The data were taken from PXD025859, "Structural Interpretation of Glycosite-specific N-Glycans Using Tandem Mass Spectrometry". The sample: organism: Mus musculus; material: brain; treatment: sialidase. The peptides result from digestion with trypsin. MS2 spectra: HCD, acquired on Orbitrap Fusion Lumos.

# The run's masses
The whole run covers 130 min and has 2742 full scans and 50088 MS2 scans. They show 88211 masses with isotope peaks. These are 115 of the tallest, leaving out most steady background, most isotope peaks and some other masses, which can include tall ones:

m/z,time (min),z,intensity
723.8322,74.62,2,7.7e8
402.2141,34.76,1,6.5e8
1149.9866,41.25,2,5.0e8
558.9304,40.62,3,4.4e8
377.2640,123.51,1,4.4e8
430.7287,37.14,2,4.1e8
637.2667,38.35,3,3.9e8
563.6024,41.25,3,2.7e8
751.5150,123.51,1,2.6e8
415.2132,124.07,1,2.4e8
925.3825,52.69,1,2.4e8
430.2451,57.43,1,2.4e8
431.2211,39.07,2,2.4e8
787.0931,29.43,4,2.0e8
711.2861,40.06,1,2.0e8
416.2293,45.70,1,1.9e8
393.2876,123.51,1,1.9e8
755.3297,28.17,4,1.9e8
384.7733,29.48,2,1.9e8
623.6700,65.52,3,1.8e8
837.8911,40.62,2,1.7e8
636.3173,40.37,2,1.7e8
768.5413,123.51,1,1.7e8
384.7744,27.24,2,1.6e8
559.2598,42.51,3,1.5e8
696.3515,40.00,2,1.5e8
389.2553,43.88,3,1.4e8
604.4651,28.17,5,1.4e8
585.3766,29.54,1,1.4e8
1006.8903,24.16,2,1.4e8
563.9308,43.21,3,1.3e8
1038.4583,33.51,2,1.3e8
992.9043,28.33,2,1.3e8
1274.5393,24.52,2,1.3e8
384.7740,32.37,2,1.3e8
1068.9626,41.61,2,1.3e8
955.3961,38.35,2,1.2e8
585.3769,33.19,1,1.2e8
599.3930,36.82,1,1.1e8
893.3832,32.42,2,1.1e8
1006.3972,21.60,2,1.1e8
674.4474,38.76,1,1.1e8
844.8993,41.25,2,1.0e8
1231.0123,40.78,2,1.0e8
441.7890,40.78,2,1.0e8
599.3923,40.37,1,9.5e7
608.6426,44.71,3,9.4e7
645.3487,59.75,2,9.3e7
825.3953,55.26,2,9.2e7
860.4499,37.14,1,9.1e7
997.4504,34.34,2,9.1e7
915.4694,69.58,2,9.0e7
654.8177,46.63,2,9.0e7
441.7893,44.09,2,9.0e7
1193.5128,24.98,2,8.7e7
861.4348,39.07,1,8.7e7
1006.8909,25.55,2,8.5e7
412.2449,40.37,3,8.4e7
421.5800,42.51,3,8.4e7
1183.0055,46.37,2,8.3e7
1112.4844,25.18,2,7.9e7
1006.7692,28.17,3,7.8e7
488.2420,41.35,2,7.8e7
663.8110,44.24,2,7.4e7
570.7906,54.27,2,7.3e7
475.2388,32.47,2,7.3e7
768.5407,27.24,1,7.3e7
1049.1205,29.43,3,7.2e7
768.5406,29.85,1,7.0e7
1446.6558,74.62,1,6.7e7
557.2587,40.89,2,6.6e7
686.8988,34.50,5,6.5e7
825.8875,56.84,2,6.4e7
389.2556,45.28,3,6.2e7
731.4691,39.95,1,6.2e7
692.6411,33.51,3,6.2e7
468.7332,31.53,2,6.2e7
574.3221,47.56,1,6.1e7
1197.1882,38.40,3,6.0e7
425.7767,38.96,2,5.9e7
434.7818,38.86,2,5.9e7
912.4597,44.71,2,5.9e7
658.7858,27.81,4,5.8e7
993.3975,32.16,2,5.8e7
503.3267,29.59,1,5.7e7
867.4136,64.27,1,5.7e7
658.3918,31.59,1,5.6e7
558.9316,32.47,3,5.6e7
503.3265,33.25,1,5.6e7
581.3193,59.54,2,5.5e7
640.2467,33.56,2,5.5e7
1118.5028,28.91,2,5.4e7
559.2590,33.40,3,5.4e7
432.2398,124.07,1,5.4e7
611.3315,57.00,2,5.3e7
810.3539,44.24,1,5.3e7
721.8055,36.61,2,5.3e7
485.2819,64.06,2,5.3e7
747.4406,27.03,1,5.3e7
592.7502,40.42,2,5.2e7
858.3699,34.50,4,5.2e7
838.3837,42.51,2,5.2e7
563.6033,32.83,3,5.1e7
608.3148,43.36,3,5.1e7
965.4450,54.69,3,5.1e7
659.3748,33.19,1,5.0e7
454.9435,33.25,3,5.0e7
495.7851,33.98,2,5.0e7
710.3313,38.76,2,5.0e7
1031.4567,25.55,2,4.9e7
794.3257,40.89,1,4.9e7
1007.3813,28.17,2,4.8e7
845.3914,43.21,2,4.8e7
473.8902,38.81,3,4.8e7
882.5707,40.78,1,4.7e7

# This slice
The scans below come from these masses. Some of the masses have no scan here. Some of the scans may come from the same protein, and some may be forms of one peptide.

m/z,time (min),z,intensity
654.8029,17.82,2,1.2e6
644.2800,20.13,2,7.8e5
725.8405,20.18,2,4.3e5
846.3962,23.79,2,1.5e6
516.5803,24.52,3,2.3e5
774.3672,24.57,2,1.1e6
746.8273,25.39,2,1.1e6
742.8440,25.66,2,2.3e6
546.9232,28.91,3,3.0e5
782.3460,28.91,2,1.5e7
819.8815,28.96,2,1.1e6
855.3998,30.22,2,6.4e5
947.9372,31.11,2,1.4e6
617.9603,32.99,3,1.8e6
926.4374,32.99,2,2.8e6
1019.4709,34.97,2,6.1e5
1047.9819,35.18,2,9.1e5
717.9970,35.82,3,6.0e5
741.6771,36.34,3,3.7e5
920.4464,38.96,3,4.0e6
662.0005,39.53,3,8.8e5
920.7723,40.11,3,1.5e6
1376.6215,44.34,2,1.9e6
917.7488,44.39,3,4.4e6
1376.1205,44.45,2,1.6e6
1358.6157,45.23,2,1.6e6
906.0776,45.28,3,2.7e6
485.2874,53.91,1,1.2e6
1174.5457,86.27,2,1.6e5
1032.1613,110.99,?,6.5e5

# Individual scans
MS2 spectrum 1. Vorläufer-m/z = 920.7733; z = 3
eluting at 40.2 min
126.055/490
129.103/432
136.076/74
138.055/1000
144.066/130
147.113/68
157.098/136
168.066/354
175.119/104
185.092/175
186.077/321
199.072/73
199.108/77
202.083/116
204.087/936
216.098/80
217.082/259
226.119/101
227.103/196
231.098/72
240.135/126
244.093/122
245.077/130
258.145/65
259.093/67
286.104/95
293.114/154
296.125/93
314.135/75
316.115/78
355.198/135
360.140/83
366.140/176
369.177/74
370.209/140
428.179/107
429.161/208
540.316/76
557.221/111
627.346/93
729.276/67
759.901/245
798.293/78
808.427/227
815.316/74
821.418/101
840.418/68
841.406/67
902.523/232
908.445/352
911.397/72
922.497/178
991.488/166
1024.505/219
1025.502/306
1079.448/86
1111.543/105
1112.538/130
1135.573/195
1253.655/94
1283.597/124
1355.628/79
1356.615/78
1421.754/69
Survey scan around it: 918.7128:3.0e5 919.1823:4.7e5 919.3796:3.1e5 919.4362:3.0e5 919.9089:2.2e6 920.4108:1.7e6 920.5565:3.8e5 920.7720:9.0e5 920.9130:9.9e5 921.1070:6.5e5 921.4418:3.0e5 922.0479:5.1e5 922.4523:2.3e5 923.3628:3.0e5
Candidate: VN(+0.98)EAAPEKPQEDSGTAGGISSTSASVNR
Assignment confidence: 35%
Other contenders: VNEAAPEKPQ(+0.98)EDSGTAGGISSTSASVNR (prob. 20%)
Fragment matches (best match): 908.445 is y9; 1135.573 is y12; 175.119 is y1; 821.418 is y8; 840.418 is b8

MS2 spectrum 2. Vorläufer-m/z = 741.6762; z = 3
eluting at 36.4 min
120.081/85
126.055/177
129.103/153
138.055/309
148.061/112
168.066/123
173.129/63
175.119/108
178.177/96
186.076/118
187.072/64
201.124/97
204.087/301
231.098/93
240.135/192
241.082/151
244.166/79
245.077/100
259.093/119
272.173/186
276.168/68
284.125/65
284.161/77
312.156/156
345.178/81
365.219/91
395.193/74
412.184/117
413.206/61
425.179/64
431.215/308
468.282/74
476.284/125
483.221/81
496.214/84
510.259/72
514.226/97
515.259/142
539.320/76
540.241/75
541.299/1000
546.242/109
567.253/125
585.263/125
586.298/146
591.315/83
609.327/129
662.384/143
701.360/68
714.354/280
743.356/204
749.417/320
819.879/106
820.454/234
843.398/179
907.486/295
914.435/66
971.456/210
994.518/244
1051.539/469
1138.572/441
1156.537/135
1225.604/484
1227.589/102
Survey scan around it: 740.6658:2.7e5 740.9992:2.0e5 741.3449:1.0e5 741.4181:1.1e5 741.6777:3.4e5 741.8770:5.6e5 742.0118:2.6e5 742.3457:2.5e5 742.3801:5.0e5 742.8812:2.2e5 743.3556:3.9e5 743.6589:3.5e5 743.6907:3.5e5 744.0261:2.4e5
Candidate: AGGEGAAAPGEQAGGAGAEGAAGGEPR
Assignment confidence: 90%
Fragment matches: 714.354 is y8; 971.456 is y11; 240.135 is int(AAP); 272.173 is y2; 843.398 is y9; 586.298 is y6; 515.259 is y5; 1156.537 is y14; 567.253 is b8-18; 585.263 is b8; 412.184 is int(PGEQ); 175.119 is y1; 819.879 is y19(2+); 514.226 is b7; 496.214 is b7-18; 483.221 is int(PGEQA); 540.241 is int(PGEQAG); 914.435 is y10; 284.125 is int(PGE); 425.179 is b6-18

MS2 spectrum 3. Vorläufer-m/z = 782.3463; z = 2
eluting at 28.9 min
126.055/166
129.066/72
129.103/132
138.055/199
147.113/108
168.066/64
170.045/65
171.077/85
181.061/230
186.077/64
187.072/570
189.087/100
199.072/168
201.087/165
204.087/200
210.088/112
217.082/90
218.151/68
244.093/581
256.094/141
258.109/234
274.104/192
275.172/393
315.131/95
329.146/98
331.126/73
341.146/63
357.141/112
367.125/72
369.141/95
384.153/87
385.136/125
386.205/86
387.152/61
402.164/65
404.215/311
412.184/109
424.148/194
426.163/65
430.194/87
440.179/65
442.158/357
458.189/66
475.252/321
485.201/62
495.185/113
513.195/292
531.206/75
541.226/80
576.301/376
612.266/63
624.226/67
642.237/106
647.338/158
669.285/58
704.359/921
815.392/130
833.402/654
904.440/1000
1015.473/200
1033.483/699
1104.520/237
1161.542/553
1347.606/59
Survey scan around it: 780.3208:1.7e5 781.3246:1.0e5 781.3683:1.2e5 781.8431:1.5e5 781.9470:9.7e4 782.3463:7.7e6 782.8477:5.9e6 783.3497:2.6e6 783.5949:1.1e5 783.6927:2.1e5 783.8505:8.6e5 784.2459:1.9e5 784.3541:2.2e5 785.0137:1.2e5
Candidate: ESGEGAEAEGATAEGAK
Assignment confidence: 99%
Fragment matches: 904.440 is y10; 704.359 is y8; 1033.483 is y11; 833.402 is y9; 244.093 is int(GEG); 187.072 is int(GE); 1161.542 is y13; 275.172 is y3; 576.301 is y6; 442.158 is b5-18; 475.252 is y5; 404.215 is y4; 513.195 is b6-18; 1104.520 is y12; 258.109 is int(EGA); 1015.473 is y11-18; 274.104 is b3; 199.072 is b2-18; 201.087 is int(AE); 647.338 is y7; 256.094 is b3-18; 129.103 is y1-18; 815.392 is y9-18; 385.136 is b4-18; 147.113 is y1; 642.237 is b7-18; 189.087 is a2; 329.146 is int(GAEA); 315.131 is int(GEGA); 217.082 is b2; 386.205 is y4-18; 531.206 is b6; 331.126 is int(SGEG); 129.066 is int(GA); 218.151 is y2; 387.152 is int(EGAE); 1347.606 is y15

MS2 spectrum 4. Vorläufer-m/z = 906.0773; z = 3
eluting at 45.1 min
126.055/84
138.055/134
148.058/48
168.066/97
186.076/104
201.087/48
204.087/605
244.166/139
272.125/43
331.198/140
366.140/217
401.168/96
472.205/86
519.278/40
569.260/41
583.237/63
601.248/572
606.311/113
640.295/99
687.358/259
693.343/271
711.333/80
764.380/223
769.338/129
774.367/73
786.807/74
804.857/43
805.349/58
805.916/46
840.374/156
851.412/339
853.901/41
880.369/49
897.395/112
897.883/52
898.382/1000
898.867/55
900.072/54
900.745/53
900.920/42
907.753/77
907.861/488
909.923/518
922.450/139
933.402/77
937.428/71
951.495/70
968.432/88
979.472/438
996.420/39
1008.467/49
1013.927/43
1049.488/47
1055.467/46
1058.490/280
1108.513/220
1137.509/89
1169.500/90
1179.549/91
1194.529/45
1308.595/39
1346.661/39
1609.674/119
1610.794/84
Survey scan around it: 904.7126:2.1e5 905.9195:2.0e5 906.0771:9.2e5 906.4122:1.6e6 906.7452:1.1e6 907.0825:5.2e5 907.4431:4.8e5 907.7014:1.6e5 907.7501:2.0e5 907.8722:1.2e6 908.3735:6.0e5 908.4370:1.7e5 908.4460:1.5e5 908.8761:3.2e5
Candidate: EAAEAEPAEPSSPAAEAEGASASSTSSPK
Assignment confidence: 98%
Fragment matches: 898.382 is b9; 601.248 is b6; 909.923 is y20(2+); 979.472 is y11; 851.412 is y9; 1058.490 is y23(2+); 693.343 is y7; 764.380 is y8; 1108.513 is y12; 331.198 is y3; 244.166 is y2; 922.450 is y10; 769.338 is b8; 606.311 is y6; 401.168 is b4; 1179.549 is y13; 1169.500 is b12; 472.205 is b5; 774.367 is y17(2+); 583.237 is b6-18; 900.072 is p-18(3+); 880.369 is b9-18; 201.087 is b2; 1049.488 is y23-18(2+); 272.125 is b3; 900.920 is y20-18(2+); 569.260 is int(PAEPSS); 519.278 is y5; 1308.595 is y14

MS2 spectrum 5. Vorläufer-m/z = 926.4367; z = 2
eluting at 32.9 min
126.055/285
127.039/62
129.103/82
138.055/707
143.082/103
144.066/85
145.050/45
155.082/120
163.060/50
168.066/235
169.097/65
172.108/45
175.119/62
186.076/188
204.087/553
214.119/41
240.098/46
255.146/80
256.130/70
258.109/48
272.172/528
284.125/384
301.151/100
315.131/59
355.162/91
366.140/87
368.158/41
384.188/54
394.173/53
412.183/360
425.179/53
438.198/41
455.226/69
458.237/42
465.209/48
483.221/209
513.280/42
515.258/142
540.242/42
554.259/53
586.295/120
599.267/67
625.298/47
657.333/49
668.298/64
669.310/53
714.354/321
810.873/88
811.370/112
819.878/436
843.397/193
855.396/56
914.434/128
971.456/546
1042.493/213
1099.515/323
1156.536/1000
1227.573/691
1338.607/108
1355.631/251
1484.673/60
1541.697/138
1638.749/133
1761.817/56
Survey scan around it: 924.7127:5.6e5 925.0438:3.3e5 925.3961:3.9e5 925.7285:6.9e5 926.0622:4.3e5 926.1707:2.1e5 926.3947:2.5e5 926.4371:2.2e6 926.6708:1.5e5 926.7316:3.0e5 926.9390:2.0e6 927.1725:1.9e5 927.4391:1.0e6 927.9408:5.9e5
Relative to scan 2, the neutral mass is about 371.15 Da lighter. The peaks in common include scan 2's y5, y6, y8, y9, y10, y11, y14 and y19(2+). Shifted by that mass: scan 2's b7 to 143.082 (b2 here), b8 to 214.119 (b3 here).
Candidate: AAAPGEQAGGAGAEGAAGGEPR
Assignment confidence: 99%
Fragment matches: 1156.536 is y14; 1227.573 is y15; 971.456 is y11; 272.172 is y2; 819.878 is y19(2+); 284.125 is int(PGE); 412.183 is int(PGEQ); 1099.515 is y13; 714.354 is y8; 1355.631 is y16; 1042.493 is y12; 483.221 is int(PGEQA); 843.397 is y9; 515.258 is y5; 1541.697 is y18; 1638.749 is y19; 914.434 is y10; 155.082 is int(PG); 586.295 is y6; 811.370 is y19-17(2+); 1338.607 is y16-17; 143.082 is b2; 355.162 is int(APGE); 810.873 is y19-18(2+); 255.146 is y2-17; 169.097 is int(AP); 175.119 is y1; 1484.673 is y17; 315.131 is int(GEQ); 855.396 is y20(2+); 384.188 is y3-17; 669.310 is y16-18(2+); 657.333 is y7; 258.109 is int(EQ); 625.298 is b7; 240.098 is int(EQ-18); 540.242 is int(PGEQAG); 458.237 is y4; 214.119 is b3

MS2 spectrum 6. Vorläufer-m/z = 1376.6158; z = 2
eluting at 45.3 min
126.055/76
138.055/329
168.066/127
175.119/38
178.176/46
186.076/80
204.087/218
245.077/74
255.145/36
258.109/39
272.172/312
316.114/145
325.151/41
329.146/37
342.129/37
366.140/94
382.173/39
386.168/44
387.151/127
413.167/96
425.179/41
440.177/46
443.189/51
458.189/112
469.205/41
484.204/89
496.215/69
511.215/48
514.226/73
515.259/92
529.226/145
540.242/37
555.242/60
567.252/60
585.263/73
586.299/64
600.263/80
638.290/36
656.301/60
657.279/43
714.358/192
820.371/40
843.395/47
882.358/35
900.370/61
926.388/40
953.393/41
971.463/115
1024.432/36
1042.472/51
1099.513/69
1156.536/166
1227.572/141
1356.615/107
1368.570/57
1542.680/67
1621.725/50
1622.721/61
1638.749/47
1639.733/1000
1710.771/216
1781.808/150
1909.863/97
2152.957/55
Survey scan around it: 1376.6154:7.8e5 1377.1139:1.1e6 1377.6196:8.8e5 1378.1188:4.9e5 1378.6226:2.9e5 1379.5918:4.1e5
Against scan 2, this peptide measures about 529.21 Da heavier. Shared peaks include that scan's y1, y2, y5, y6, y8, y9, y11 and y14.
Candidate: DEAAAAAGGEGAAAPGEQ(+0.98)AGGAGAEGAAGGEPR
Assignment confidence: 99%
Fragment matches: 1639.733 is y19; 272.172 is y2; 1710.771 is y20; 714.358 is y8; 1156.536 is y14; 1781.808 is y21; 316.114 is b3; 529.226 is b6; 1227.572 is y15; 387.151 is b4; 971.463 is y11; 458.189 is b5; 1356.615 is y16; 1909.863 is y23; 413.167 is int(PGEQ(+0.98)); 515.259 is y5; 484.204 is int(PGEQ(+0.98)A); 600.263 is b7; 245.077 is b2; 1099.513 is y13; 1542.680 is y18; 586.299 is y6; 900.370 is b11; 1622.721 is y19-18 iso1; 2152.957 is y26; 1621.725 is y19-18; 511.215 is b6-18; 843.395 is y9; 440.177 is b5-18; 657.279 is b8; 953.393 is b12-18; 820.371 is y19(2+); 258.109 is int(EGA); 175.119 is y1; 329.146 is int(EGAA); 255.145 is y2-17; 1024.432 is b13-18; 882.358 is b11-18

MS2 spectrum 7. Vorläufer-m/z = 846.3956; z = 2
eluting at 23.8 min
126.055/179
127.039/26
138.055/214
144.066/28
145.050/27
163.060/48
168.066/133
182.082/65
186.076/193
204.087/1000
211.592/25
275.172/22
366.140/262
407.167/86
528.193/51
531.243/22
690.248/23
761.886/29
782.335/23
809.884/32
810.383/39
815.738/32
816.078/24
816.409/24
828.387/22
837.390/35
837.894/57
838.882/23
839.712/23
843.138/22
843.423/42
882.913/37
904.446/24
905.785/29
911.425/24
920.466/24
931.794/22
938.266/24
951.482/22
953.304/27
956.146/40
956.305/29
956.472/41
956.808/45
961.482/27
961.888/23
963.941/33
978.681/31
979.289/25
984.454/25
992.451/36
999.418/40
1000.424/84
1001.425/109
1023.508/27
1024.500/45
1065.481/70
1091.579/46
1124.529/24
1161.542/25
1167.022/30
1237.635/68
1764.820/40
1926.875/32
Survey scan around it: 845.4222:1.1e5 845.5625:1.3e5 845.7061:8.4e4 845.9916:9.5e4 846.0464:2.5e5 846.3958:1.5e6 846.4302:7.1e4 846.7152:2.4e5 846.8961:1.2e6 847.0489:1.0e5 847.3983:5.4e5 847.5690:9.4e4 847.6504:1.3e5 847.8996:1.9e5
Against scan 3, this peptide measures about 128.10 Da heavier. Recurring here: scan 3's y3, y10 and y13.
Candidate: KESGEGAEAEGATAEGAK
Assignment confidence: 60%
Fragment matches: 837.894 is p-18(2+) iso1; 837.390 is p-18(2+); 1161.542 is y13; 904.446 is y10; 782.335 is y17(2+); 275.172 is y3; 531.243 is b5

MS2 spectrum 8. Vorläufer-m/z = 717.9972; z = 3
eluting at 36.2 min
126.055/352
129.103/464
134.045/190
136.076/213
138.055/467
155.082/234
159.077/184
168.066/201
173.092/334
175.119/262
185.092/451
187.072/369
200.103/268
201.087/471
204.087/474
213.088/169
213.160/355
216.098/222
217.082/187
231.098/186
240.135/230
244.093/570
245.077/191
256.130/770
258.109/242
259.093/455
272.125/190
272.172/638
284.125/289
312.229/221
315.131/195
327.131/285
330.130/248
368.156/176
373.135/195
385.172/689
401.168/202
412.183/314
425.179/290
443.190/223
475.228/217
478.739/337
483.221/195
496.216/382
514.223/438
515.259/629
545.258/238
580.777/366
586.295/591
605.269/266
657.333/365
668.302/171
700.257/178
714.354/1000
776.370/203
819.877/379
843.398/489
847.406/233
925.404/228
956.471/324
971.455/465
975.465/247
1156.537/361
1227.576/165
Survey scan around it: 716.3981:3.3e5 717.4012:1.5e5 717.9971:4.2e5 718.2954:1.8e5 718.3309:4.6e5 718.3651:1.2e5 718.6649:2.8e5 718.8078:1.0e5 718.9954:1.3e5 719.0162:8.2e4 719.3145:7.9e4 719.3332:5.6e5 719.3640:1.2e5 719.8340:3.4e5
Relative to scan 2, this peptide measures about 71.04 Da lighter. Recurring here: that scan's y2, y5, y6, y8, y9, y11, y14 and y19(2+). Shifted by that mass: that scan's b7 to 443.190 (b6 here), b8 to 514.223 (b7 here).
Candidate: GGEGAAAPGEQAGGAGAEGAAGGEPR
Assignment confidence: 99%
Fragment matches: 714.354 is y8; 272.172 is y2; 515.259 is y5; 586.295 is y6; 244.093 is b3; 843.398 is y9; 971.455 is y11; 514.223 is b7; 496.216 is b7-18; 819.877 is y19(2+); 657.333 is y7; 1156.537 is y14; 412.183 is int(PGEQ); 425.179 is b6-18; 284.125 is int(PGE); 200.103 is int(GAA); 175.119 is y1; 258.109 is int(EGA); 240.135 is int(AAP); 925.404 is b11; 443.190 is b6; 216.098 is a3; 315.131 is int(GEQ); 483.221 is int(PGEQA); 668.302 is b9; 1227.576 is y15

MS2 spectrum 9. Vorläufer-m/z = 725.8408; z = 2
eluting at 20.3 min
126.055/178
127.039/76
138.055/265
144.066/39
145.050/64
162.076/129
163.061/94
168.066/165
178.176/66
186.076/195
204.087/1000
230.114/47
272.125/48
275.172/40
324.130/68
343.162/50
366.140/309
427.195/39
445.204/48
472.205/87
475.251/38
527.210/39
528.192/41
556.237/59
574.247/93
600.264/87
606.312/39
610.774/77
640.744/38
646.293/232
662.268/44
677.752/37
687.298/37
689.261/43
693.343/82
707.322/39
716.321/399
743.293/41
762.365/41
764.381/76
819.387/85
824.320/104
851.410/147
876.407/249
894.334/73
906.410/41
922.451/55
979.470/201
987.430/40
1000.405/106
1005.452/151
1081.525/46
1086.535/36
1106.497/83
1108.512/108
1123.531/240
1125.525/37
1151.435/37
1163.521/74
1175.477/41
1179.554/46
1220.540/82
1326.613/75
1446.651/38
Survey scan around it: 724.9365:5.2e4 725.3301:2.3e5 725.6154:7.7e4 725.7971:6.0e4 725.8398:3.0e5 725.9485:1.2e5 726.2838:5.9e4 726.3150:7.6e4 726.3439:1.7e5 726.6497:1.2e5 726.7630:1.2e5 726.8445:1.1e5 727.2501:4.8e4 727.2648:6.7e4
Relative to scan 4, the neutral mass is about 1265.54 Da lighter. Shared peaks include that scan's y6, y7, y8, y9, y10, y11, y12 and y13.
Candidate: AAEAEGASASSTSSPK
Assignment confidence: 99%
Fragment matches: 646.293 is y14-17(2+); 979.470 is y11; 851.410 is y9; 1108.512 is y12; 472.205 is b5; 600.264 is b7; 693.343 is y7; 764.381 is y8; 922.451 is y10; 343.162 is b4; 272.125 is b3; 1179.554 is y13; 606.312 is y6; 687.298 is b8

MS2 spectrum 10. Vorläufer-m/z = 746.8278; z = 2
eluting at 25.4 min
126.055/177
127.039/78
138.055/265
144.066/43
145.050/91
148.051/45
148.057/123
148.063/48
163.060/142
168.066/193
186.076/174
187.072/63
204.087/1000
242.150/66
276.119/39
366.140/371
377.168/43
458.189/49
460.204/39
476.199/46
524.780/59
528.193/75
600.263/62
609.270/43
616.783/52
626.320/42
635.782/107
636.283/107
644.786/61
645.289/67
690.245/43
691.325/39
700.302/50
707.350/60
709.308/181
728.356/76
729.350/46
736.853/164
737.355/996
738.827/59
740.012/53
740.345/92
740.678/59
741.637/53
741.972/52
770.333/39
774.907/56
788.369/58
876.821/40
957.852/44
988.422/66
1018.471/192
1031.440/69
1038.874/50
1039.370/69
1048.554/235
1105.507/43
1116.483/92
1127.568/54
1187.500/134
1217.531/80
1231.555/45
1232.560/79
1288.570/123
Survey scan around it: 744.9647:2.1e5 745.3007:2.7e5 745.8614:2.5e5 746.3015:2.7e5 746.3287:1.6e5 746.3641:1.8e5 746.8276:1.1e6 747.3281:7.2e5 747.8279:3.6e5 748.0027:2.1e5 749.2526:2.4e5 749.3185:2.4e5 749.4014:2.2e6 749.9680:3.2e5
Candidate: KESGEGAEAEGATAEG
Assignment confidence: 85%
Fragment matches: 709.308 is b15(2+); 1288.570 is b14; 636.283 is b14-18(2+) iso1; 635.782 is b14-18(2+); 1116.483 is b12; 1217.531 is b13; 645.289 is b14(2+) iso1; 988.422 is b10; 187.072 is y2-18; 600.263 is b13-18(2+); 644.786 is b14(2+); 700.302 is b15-18(2+); 609.270 is b13(2+); 377.168 is y4; 276.119 is y3; 770.333 is b8-18

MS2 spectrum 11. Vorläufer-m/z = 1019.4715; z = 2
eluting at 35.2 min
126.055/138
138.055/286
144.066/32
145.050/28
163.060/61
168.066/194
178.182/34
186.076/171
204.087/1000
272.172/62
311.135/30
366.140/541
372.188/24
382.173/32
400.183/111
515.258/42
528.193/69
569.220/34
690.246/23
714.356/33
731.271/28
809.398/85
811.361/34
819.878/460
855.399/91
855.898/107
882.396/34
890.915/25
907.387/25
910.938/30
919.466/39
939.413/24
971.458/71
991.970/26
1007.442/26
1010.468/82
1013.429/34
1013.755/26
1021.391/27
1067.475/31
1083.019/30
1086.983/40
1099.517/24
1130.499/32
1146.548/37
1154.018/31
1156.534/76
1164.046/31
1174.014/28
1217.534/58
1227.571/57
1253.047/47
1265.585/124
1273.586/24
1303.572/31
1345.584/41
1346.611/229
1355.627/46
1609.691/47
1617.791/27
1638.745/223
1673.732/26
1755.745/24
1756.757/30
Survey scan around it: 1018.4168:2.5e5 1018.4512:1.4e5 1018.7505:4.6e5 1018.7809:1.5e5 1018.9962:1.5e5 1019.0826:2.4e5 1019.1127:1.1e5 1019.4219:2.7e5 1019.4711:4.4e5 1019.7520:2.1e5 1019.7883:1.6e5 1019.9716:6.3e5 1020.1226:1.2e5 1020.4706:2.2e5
Relative to scan 8, this peptide measures about 114.04 Da lighter. The peaks in common include scan 8's y2, y5, y8, y11, y14, y15 and y19(2+). Shifted by that mass: scan 8's b7 to 400.183 (b5 here), b11 to 811.361 (b9 here).
Candidate: EGAAAPGEQAGGAGAEGAAGGEPR
Assignment confidence: 90%
Fragment matches: 819.878 is y19(2+); 1638.745 is y19; 400.183 is b5; 855.898 is y20(2+) iso1; 855.399 is y20(2+); 1010.468 is p-18(2+); 1156.534 is y14; 971.458 is y11; 272.172 is y2; 1227.571 is y15; 1355.627 is y16; 515.258 is y5; 811.361 is b9; 882.396 is b10; 714.356 is y8; 382.173 is b5-18; 1067.475 is b13; 311.135 is b4-18; 890.915 is y21(2+); 939.413 is b11; 1099.517 is y13; 372.188 is a5

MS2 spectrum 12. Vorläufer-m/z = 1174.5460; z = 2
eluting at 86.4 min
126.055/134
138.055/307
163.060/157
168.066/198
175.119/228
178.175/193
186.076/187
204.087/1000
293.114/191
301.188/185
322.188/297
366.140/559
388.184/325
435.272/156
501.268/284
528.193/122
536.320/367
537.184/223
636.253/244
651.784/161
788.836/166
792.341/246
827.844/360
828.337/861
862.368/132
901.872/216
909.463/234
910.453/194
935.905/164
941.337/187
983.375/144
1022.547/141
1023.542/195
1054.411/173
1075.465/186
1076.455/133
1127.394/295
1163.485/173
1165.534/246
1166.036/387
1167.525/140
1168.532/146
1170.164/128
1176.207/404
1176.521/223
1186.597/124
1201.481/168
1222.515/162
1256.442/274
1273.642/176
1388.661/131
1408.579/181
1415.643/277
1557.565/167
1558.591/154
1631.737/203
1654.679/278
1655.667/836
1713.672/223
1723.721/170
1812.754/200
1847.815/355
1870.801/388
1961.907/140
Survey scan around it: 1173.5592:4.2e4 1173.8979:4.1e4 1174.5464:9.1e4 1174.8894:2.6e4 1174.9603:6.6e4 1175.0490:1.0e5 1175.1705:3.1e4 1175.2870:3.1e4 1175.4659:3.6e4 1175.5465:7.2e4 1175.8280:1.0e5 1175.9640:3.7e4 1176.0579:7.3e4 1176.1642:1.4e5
Candidate: SSNVLSEDQDSYLC(+57.02)N(+0.98)VTLFR
Assignment confidence: 70%
Fragment matches: 1166.036 is p-17(2+); 536.320 is y4; 1847.815 is y15; 388.184 is b4; 322.188 is y2; 501.268 is b5; 1165.534 is p-18(2+); 175.119 is y1; 1631.737 is y13; 1812.754 is b16; 1023.542 is y8; 910.453 is y7; 1075.465 is b10; 435.272 is y3; 1388.661 is y11; 1186.597 is y9

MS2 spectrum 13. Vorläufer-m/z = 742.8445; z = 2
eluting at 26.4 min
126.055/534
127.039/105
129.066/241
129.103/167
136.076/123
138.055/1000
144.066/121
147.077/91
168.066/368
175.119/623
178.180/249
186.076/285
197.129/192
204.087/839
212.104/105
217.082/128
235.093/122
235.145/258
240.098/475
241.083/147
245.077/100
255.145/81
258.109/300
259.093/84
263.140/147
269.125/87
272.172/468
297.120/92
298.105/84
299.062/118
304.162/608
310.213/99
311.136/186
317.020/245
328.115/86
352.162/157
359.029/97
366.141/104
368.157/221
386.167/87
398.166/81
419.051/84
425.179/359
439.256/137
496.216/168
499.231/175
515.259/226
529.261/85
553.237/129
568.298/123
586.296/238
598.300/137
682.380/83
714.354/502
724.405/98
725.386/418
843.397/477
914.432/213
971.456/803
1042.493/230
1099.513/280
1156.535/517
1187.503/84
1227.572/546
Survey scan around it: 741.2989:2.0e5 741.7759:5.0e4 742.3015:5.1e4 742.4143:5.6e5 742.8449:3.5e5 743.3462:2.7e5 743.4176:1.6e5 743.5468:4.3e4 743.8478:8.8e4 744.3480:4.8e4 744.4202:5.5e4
Compared with scan 5, this peptide measures about 367.18 Da lighter. Recurring here: scan 5's y8, y9, y10, y11, y12, y13, y14 and y15. Moved by the same mass: scan 5's b7 to 258.109 (b2 here).
Candidate: EQAGGAGAEGAAGGEPR
Assignment confidence: 99%
Fragment matches: 971.456 is y11; 175.119 is y1; 1227.572 is y15; 1156.535 is y14; 714.354 is y8; 843.397 is y9; 240.098 is b2-18; 272.172 is y2; 425.179 is b5-18; 258.109 is b2; 1099.513 is y13; 129.066 is int(AG); 586.296 is y6; 1042.493 is y12; 515.259 is y5; 368.157 is b4-18; 914.432 is y10; 311.136 is b3-18; 496.216 is b6-18; 241.083 is b2-17; 553.237 is b7-18; 386.167 is b4; 255.145 is y2-17

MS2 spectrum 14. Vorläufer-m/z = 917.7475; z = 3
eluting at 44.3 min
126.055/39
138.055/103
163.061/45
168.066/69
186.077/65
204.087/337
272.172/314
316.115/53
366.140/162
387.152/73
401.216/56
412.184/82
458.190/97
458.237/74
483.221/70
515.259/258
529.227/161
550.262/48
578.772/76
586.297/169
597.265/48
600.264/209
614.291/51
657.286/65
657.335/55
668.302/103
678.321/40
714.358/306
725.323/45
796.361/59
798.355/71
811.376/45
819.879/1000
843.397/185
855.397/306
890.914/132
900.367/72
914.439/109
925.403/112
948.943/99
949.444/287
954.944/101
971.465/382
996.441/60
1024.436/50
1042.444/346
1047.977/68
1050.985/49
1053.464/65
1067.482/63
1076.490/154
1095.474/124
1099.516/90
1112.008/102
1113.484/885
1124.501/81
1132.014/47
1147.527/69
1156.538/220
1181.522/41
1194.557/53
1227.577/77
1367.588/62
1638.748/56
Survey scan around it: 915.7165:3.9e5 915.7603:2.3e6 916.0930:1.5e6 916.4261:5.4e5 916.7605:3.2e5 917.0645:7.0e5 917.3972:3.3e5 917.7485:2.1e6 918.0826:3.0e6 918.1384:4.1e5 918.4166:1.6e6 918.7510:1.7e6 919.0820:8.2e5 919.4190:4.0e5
Relative to scan 6, this peptide measures about 1.00 Da lighter. The peaks in common include that scan's y5, y6, y8, y9, y11, y13, y14 and y15. Shifted by that mass, divided by the ion's charge: that scan's y19 to 1638.748, y19(2+) to 819.879.
Candidate: DEAAAAAGGEGAAAPGEQAGGAGAEGAAGGEPR
Assignment confidence: 99%
Fragment matches: 819.879 is y19(2+); 1113.484 is b14; 971.465 is y11; 1042.444 is b13; 272.172 is y2; 714.358 is y8; 855.397 is y20(2+); 515.259 is y5; 1156.538 is y14; 600.264 is b7; 843.397 is y9; 586.297 is y6; 529.227 is b6; 1076.490 is y26(2+); 890.914 is y21(2+); 1095.474 is b14-18; 914.439 is y10; 1112.008 is y27(2+); 954.944 is y23(2+); 458.190 is b5; 1099.516 is y13; 412.184 is int(PGEQ); 1227.577 is y15; 578.772 is y14(2+); 458.237 is y4; 387.152 is b4; 900.367 is b11; 483.221 is int(PGEQA); 1147.527 is y28(2+); 1047.977 is y25(2+); 657.286 is b8; 1067.482 is y26-18(2+); 1638.748 is y19; 401.216 is y3; 657.335 is y7; 316.115 is b3; 614.291 is y15(2+); 1024.436 is b13-18; 550.262 is y13(2+); 678.321 is y16(2+)

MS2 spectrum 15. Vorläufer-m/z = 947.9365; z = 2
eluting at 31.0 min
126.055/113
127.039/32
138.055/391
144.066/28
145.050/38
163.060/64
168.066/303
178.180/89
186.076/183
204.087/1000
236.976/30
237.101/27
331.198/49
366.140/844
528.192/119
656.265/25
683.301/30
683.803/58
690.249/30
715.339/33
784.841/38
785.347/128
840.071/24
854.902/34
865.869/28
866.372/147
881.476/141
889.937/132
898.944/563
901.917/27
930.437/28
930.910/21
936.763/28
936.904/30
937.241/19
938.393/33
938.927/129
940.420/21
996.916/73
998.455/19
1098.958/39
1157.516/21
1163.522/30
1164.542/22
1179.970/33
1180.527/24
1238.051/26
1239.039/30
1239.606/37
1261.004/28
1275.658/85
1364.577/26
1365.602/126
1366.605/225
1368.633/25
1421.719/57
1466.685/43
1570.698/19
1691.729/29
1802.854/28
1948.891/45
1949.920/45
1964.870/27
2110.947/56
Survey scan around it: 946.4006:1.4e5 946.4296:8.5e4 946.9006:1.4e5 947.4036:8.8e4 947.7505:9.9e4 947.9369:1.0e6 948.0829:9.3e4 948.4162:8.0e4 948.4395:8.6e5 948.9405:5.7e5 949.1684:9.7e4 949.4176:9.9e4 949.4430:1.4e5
Candidate: GEATAERPGEAAVASS(+79.97)PSK
Assignment confidence: 35%
Other contenders: GEATAERPGEAAVAS(+79.97)SPSK (prob. 15%)
Fragment matches (best match): 898.944 is p-98(2+); 866.372 is b18-17(2+); 938.927 is p-18(2+); 331.198 is y3; 1466.685 is b16-98; 1239.606 is b13; 854.902 is y17(2+); 715.339 is b7; 865.869 is b18-18(2+); 656.265 is y6; 1180.527 is y12; 998.455 is b10

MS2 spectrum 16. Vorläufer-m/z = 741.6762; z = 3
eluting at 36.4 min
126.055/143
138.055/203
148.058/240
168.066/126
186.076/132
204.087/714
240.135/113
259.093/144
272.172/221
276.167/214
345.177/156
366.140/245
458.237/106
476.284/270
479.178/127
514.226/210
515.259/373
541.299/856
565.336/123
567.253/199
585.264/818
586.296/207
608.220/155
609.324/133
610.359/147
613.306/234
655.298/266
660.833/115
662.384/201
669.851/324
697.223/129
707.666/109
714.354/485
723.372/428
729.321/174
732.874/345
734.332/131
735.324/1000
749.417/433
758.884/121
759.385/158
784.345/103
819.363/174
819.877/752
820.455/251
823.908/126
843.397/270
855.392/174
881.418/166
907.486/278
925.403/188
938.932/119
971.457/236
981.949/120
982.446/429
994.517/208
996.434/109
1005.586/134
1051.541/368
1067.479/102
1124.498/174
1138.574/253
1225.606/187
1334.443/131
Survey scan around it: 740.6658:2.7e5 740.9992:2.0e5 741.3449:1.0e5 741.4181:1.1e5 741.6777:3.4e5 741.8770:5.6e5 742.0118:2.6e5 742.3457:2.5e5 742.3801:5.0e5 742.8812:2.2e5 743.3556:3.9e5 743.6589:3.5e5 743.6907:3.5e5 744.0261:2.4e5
The same precursor as scan 2 and at about the same time. The peaks in common include scan 2's b8, y2, y5, y6, y8, y9, y11 and y19(2+).
Candidate: AGGEGAAAPGEQAGGAGAEGAAGGEPR
Assignment confidence: 90%
Fragment matches: 585.264 is b8; 819.877 is y19(2+); 714.354 is y8; 515.259 is y5; 843.397 is y9; 971.457 is y11; 272.172 is y2; 514.226 is b7; 586.296 is y6; 567.253 is b8-18; 1124.498 is b14; 855.392 is y20(2+); 734.332 is y17-17(2+); 240.135 is int(AAP); 996.434 is b12; 458.237 is y4; 1067.479 is b13

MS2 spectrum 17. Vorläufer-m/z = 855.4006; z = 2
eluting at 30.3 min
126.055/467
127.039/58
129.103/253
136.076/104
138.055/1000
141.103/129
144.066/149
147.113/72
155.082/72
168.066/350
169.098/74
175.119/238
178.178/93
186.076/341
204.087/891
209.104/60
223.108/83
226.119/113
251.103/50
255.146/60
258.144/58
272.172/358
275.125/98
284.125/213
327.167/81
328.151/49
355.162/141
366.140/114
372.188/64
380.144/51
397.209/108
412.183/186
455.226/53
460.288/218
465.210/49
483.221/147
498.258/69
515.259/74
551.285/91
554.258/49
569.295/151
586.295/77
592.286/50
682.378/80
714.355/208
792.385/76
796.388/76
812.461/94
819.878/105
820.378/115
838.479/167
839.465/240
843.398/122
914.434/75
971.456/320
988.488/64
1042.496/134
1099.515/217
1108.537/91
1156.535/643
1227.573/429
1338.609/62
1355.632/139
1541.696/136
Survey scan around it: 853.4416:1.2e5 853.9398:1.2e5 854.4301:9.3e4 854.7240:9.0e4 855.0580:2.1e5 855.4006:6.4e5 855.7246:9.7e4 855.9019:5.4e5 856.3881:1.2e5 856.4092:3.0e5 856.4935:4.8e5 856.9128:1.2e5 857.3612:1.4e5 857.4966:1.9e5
Compared with scan 5, the neutral mass is about 142.07 Da lighter. The peaks in common include scan 5's y11, y12, y13, y14, y15, y16, y18 and y19(2+). Shifted by that mass: scan 5's b7 to 483.221 (b5 here).
Candidate: APGEQAGGAGAEGAAGGEPR
Assignment confidence: 99%
Fragment matches: 1156.535 is y14; 1227.573 is y15; 272.172 is y2; 971.456 is y11; 175.119 is y1; 1099.515 is y13; 284.125 is int(PGE); 714.355 is y8; 412.183 is int(PGEQ); 483.221 is b5; 355.162 is b4; 1355.632 is y16; 1541.696 is y18; 1042.496 is y12; 141.103 is a2; 843.398 is y9; 820.378 is y19(2+) iso1; 226.119 is b3; 819.878 is y19(2+); 327.167 is a4; 586.295 is y6; 914.434 is y10; 515.259 is y5; 169.098 is b2; 1338.609 is y16-17; 255.146 is y2-17; 455.226 is a5; 554.258 is b6; 465.210 is b5-18

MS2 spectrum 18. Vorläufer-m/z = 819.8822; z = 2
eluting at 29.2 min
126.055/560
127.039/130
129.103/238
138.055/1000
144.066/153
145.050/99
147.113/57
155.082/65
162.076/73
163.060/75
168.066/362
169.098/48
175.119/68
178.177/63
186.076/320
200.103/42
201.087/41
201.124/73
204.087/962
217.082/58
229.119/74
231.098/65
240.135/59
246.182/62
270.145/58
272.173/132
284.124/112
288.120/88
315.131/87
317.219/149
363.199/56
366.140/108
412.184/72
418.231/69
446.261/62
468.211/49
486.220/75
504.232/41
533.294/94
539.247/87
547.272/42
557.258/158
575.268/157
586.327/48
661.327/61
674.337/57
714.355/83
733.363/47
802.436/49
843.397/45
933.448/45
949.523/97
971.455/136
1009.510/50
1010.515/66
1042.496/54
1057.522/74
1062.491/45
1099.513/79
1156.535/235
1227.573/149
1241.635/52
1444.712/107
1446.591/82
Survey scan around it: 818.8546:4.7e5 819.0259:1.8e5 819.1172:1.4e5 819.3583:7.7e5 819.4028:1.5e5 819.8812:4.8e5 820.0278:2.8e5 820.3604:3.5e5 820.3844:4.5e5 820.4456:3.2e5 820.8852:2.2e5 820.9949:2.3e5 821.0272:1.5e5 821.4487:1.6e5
Compared with scan 17, the neutral mass is about 71.04 Da lighter. Recurring here: that scan's y2, y8, y9, y11, y12, y13, y14 and y15. Shifted by that mass: that scan's b3 to 155.082 (b2 here), b4 to 284.124 (b3 here), b5 to 412.184 (b4 here).
Candidate: PGEQAGGAGAEGAAGGEPR
Assignment confidence: 99%
Fragment matches: 1156.535 is y14; 1227.573 is y15; 971.455 is y11; 272.173 is y2; 284.124 is b3; 714.355 is y8; 1099.513 is y13; 412.184 is b4; 175.119 is y1; 155.082 is b2; 1042.496 is y12; 843.397 is y9

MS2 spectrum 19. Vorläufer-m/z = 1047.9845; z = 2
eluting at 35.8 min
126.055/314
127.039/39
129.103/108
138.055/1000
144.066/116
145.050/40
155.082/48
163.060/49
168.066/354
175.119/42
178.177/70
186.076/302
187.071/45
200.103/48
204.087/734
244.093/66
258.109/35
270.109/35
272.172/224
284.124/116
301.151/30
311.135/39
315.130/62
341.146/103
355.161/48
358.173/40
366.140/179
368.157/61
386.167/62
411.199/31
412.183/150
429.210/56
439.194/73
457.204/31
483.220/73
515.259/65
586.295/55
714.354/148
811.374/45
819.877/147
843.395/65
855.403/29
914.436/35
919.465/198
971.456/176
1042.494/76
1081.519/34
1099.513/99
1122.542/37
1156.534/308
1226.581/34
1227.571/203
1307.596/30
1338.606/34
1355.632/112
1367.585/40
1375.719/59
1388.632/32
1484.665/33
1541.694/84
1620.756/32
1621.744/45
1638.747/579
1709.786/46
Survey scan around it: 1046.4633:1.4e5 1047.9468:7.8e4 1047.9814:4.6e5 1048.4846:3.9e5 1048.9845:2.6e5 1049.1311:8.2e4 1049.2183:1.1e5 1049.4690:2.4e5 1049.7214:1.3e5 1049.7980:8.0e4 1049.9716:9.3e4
Compared with scan 8, the neutral mass is about 57.02 Da lighter. Recurring here: scan 8's y5, y6, y8, y9, y11, y14, y15 and y19(2+). Shifted by that mass: that scan's b3 to 187.071 (b2 here), b6 to 386.167 (b5 here), b7 to 457.204 (b6 here).
Candidate: GEGAAAPGEQAGGAGAEGAAGGEPR
Assignment confidence: 99%
Fragment matches: 1638.747 is y19; 1156.534 is y14; 272.172 is y2; 1227.571 is y15; 971.456 is y11; 412.183 is int(PGEQ); 714.354 is y8; 819.877 is y19(2+); 284.124 is int(PGE); 1355.632 is y16; 341.146 is int(GGEP); 1099.513 is y13; 1541.694 is y18; 1042.494 is y12; 483.220 is int(PGEQA); 439.194 is b6-18; 244.093 is b3; 515.259 is y5; 843.395 is y9; 386.167 is b5; 315.130 is b4; 368.157 is b5-18; 429.210 is a6; 586.295 is y6; 200.103 is int(QA); 355.161 is int(APGE); 155.082 is int(PG); 1709.786 is y20; 187.071 is b2; 175.119 is y1; 358.173 is a5; 258.109 is int(EQ); 914.436 is y10; 1338.606 is y16-17; 1484.665 is y17; 457.204 is b6; 855.403 is y20(2+)

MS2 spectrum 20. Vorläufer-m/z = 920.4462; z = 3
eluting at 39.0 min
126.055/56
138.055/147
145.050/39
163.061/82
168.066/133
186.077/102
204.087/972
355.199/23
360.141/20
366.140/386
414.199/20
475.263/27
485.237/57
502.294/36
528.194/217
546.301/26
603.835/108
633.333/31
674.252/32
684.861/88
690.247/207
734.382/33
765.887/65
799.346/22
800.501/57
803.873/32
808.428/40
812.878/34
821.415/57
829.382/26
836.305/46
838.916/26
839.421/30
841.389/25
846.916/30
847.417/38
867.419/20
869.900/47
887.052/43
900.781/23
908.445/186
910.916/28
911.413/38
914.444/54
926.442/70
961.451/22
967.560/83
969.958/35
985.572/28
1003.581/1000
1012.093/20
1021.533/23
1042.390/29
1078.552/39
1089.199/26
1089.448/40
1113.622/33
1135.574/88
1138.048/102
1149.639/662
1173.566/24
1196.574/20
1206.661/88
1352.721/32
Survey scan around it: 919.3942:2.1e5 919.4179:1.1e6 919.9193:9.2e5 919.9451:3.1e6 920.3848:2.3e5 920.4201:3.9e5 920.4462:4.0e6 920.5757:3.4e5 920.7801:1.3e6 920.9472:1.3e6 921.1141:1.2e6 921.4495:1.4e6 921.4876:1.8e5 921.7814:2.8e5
Candidate: VNEAAPEKPQEDSGTAGGISSTSASVNR
Assignment confidence: 90%
Fragment matches: 908.445 is y9; 1138.048 is y23(2+); 1135.574 is y12; 926.442 is b19(2+); 485.237 is b5; 821.415 is y8; 914.444 is p-18(3+); 869.900 is b18(2+); 1078.552 is y11; 969.958 is b20(2+); 812.878 is b16(2+); 734.382 is y7; 803.873 is b16-18(2+); 633.333 is y6; 839.421 is b8; 475.263 is y4; 546.301 is y5; 841.389 is b17(2+); 1173.566 is y24(2+); 1021.533 is y10; 961.451 is b20-17(2+); 414.199 is b4

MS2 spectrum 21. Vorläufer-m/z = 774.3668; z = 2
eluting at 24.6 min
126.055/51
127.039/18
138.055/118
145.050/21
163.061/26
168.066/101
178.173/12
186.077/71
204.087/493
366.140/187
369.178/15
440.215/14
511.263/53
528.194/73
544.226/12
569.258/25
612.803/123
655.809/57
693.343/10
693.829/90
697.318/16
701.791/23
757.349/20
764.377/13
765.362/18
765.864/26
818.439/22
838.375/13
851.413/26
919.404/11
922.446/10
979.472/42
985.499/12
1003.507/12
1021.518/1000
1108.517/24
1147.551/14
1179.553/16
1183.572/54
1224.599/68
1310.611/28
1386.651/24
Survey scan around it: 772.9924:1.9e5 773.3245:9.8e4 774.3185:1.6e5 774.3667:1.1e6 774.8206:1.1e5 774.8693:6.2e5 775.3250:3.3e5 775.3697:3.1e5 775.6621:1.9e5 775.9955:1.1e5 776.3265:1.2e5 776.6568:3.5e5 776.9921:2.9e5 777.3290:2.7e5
Against scan 9, the neutral mass is about 97.05 Da heavier. Recurring here: scan 9's y7, y8, y9, y10, y11, y12 and y13. Shifted by that mass: scan 9's b3 to 369.178 (b4 here), b4 to 440.215 (b5 here), b5 to 569.258 (b6 here), b7 to 697.318 (b8 here).
Candidate: PAAEAEGASASSTSSPK
Assignment confidence: 90%
Fragment matches: 979.472 is y11; 851.413 is y9; 765.864 is p-18(2+) iso1; 569.258 is b6; 1108.517 is y12; 765.362 is p-18(2+); 697.318 is b8; 1179.553 is y13; 369.178 is b4; 440.215 is b5; 764.377 is y8; 693.343 is y7; 922.446 is y10

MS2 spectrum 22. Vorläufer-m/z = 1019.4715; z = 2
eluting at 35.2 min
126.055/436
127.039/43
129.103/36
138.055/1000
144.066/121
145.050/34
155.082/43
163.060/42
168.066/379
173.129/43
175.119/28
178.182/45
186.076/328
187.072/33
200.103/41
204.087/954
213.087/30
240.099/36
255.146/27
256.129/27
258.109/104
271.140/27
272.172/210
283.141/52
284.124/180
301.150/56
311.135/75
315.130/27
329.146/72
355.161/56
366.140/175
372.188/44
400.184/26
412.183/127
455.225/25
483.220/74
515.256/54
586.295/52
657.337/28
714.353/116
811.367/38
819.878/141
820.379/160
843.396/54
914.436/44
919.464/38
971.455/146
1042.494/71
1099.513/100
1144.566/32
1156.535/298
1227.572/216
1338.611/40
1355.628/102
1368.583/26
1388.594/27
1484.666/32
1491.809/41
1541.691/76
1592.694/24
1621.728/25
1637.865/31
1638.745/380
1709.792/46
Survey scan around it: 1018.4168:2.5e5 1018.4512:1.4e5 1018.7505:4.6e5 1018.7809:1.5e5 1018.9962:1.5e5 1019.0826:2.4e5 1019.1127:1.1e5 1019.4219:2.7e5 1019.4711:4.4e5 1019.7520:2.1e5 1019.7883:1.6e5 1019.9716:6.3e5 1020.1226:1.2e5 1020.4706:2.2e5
Same precursor as scan 11 and at about the same time. Recurring here: that scan's y8, y11, y13, y14, y15, y16, y19 and y19(2+).
Candidate: EGAAAPGEQAGGAGAEGAAGGEPR
Assignment confidence: 99%
Fragment matches: 1638.745 is y19; 1156.535 is y14; 1227.572 is y15; 272.172 is y2; 284.124 is int(PGE); 820.379 is y19(2+) iso1; 971.455 is y11; 819.878 is y19(2+); 412.183 is int(PGEQ); 714.353 is y8; 258.109 is b3; 1355.628 is y16; 1099.513 is y13; 1541.691 is y18; 311.135 is b4-18; 483.220 is int(PGEQA); 329.146 is b4; 1042.494 is y12; 301.150 is a4; 355.161 is int(APGE); 515.256 is y5; 843.396 is y9; 586.295 is y6; 1709.792 is y20; 372.188 is a5; 914.436 is y10; 200.103 is int(GAA); 1338.611 is y16-17; 240.099 is b3-18; 187.072 is b2; 1484.666 is y17; 657.337 is y7; 175.119 is y1; 255.146 is y2-17; 271.140 is int(GAAA); 315.130 is int(GEQ); 400.184 is b5; 1621.728 is y19-17

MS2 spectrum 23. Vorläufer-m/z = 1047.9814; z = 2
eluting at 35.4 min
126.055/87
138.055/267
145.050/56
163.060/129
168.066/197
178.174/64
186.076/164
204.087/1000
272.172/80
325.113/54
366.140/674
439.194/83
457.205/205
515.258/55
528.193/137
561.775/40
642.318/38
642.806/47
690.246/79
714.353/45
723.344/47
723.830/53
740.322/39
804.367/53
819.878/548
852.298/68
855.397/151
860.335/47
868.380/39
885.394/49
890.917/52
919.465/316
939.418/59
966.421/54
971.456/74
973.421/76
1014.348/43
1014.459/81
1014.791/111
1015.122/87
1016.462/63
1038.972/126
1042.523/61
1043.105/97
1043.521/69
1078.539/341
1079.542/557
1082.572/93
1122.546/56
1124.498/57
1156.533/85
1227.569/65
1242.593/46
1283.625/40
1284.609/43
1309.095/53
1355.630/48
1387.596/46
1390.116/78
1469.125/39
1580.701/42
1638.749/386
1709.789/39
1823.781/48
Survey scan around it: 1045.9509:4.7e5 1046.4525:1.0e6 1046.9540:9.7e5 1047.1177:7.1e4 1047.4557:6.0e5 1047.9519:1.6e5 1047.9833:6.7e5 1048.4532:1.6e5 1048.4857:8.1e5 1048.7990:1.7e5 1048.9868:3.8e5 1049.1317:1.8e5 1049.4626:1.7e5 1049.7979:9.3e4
Same precursor as scan 19 and at about the same time. Recurring here: that scan's y11, y14, y15, y16, y19, y19(2+), y20 and y20(2+).
Candidate: GEGAAAPGEQAGGAGAEGAAGGEPR
Assignment confidence: 90%
Fragment matches: 819.878 is y19(2+); 1638.749 is y19; 457.205 is b6; 855.397 is y20(2+); 1038.972 is p-18(2+); 1156.533 is y14; 439.194 is b6-18; 272.172 is y2; 971.456 is y11; 1227.569 is y15; 939.418 is b11; 1124.498 is b14; 515.258 is y5; 890.917 is y21(2+); 1823.781 is b23; 1355.630 is y16; 714.353 is y8; 1580.701 is b20; 868.380 is b10; 1709.789 is y20; 740.322 is b9

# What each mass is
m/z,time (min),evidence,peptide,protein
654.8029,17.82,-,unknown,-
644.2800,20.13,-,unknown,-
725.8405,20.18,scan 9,AAEAEGASASSTSSPK,Marcks
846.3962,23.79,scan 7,KESGEGAEAEGATAEGAK (uncertain),"Marcks, if the peptide is right"
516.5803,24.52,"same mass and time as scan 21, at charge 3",PAAEAEGASASSTSSPK,Marcks
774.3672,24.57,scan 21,PAAEAEGASASSTSSPK,Marcks
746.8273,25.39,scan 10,KESGEGAEAEGATAEG,Marcks
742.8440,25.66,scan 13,EQAGGAGAEGAAGGEPR,Marcks
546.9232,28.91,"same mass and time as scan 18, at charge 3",PGEQAGGAGAEGAAGGEPR,Marcks
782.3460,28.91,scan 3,ESGEGAEAEGATAEGAK,Marcks
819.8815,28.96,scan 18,PGEQAGGAGAEGAAGGEPR,Marcks
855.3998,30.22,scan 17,APGEQAGGAGAEGAAGGEPR,Marcks
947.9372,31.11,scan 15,GEATAERPGEAAVASS(+79.97)PSK (only a guess),"Marcks, if the peptide is right"
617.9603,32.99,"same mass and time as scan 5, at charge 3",AAAPGEQAGGAGAEGAAGGEPR,Marcks
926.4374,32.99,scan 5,AAAPGEQAGGAGAEGAAGGEPR,Marcks
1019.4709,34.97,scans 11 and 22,EGAAAPGEQAGGAGAEGAAGGEPR,Marcks
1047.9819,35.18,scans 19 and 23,GEGAAAPGEQAGGAGAEGAAGGEPR,Marcks
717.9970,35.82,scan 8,GGEGAAAPGEQAGGAGAEGAAGGEPR,Marcks
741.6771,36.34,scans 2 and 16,AGGEGAAAPGEQAGGAGAEGAAGGEPR,Marcks
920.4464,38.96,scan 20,VNEAAPEKPQEDSGTAGGISSTSASVNR,Ubr4
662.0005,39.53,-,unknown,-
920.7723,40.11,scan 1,VN(+0.98)EAAPEKPQEDSGTAGGISSTSASVNR (only a guess),"Ubr4, if the peptide is right"
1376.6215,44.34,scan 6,DEAAAAAGGEGAAAPGEQ(+0.98)AGGAGAEGAAGGEPR,Marcks
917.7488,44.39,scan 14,DEAAAAAGGEGAAAPGEQAGGAGAEGAAGGEPR,Marcks
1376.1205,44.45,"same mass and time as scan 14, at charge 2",DEAAAAAGGEGAAAPGEQAGGAGAEGAAGGEPR,Marcks
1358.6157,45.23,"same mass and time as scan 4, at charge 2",EAAEAEPAEPSSPAAEAEGASASSTSSPK,Marcks
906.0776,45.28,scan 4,EAAEAEPAEPSSPAAEAEGASASSTSSPK,Marcks
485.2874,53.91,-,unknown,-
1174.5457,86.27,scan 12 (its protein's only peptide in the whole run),SSNVLSEDQDSYLC(+57.02)N(+0.98)VTLFR (uncertain),"Atp6v1c1, if the peptide is right (rests on one peptide)"
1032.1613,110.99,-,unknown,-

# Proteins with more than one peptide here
- Scans 2, 3, 4, 5, 6, 8, 9, 10, 11, 13, 14, 16, 17, 18, 19, 21, 22 and 23: 14 peptides of Myristoylated alanine-rich C-kinase substrate (Marcks, P26645). These scans cover residues 102-130 and 169-219 of its 309 residues. Scans 7 and 15 may belong here too.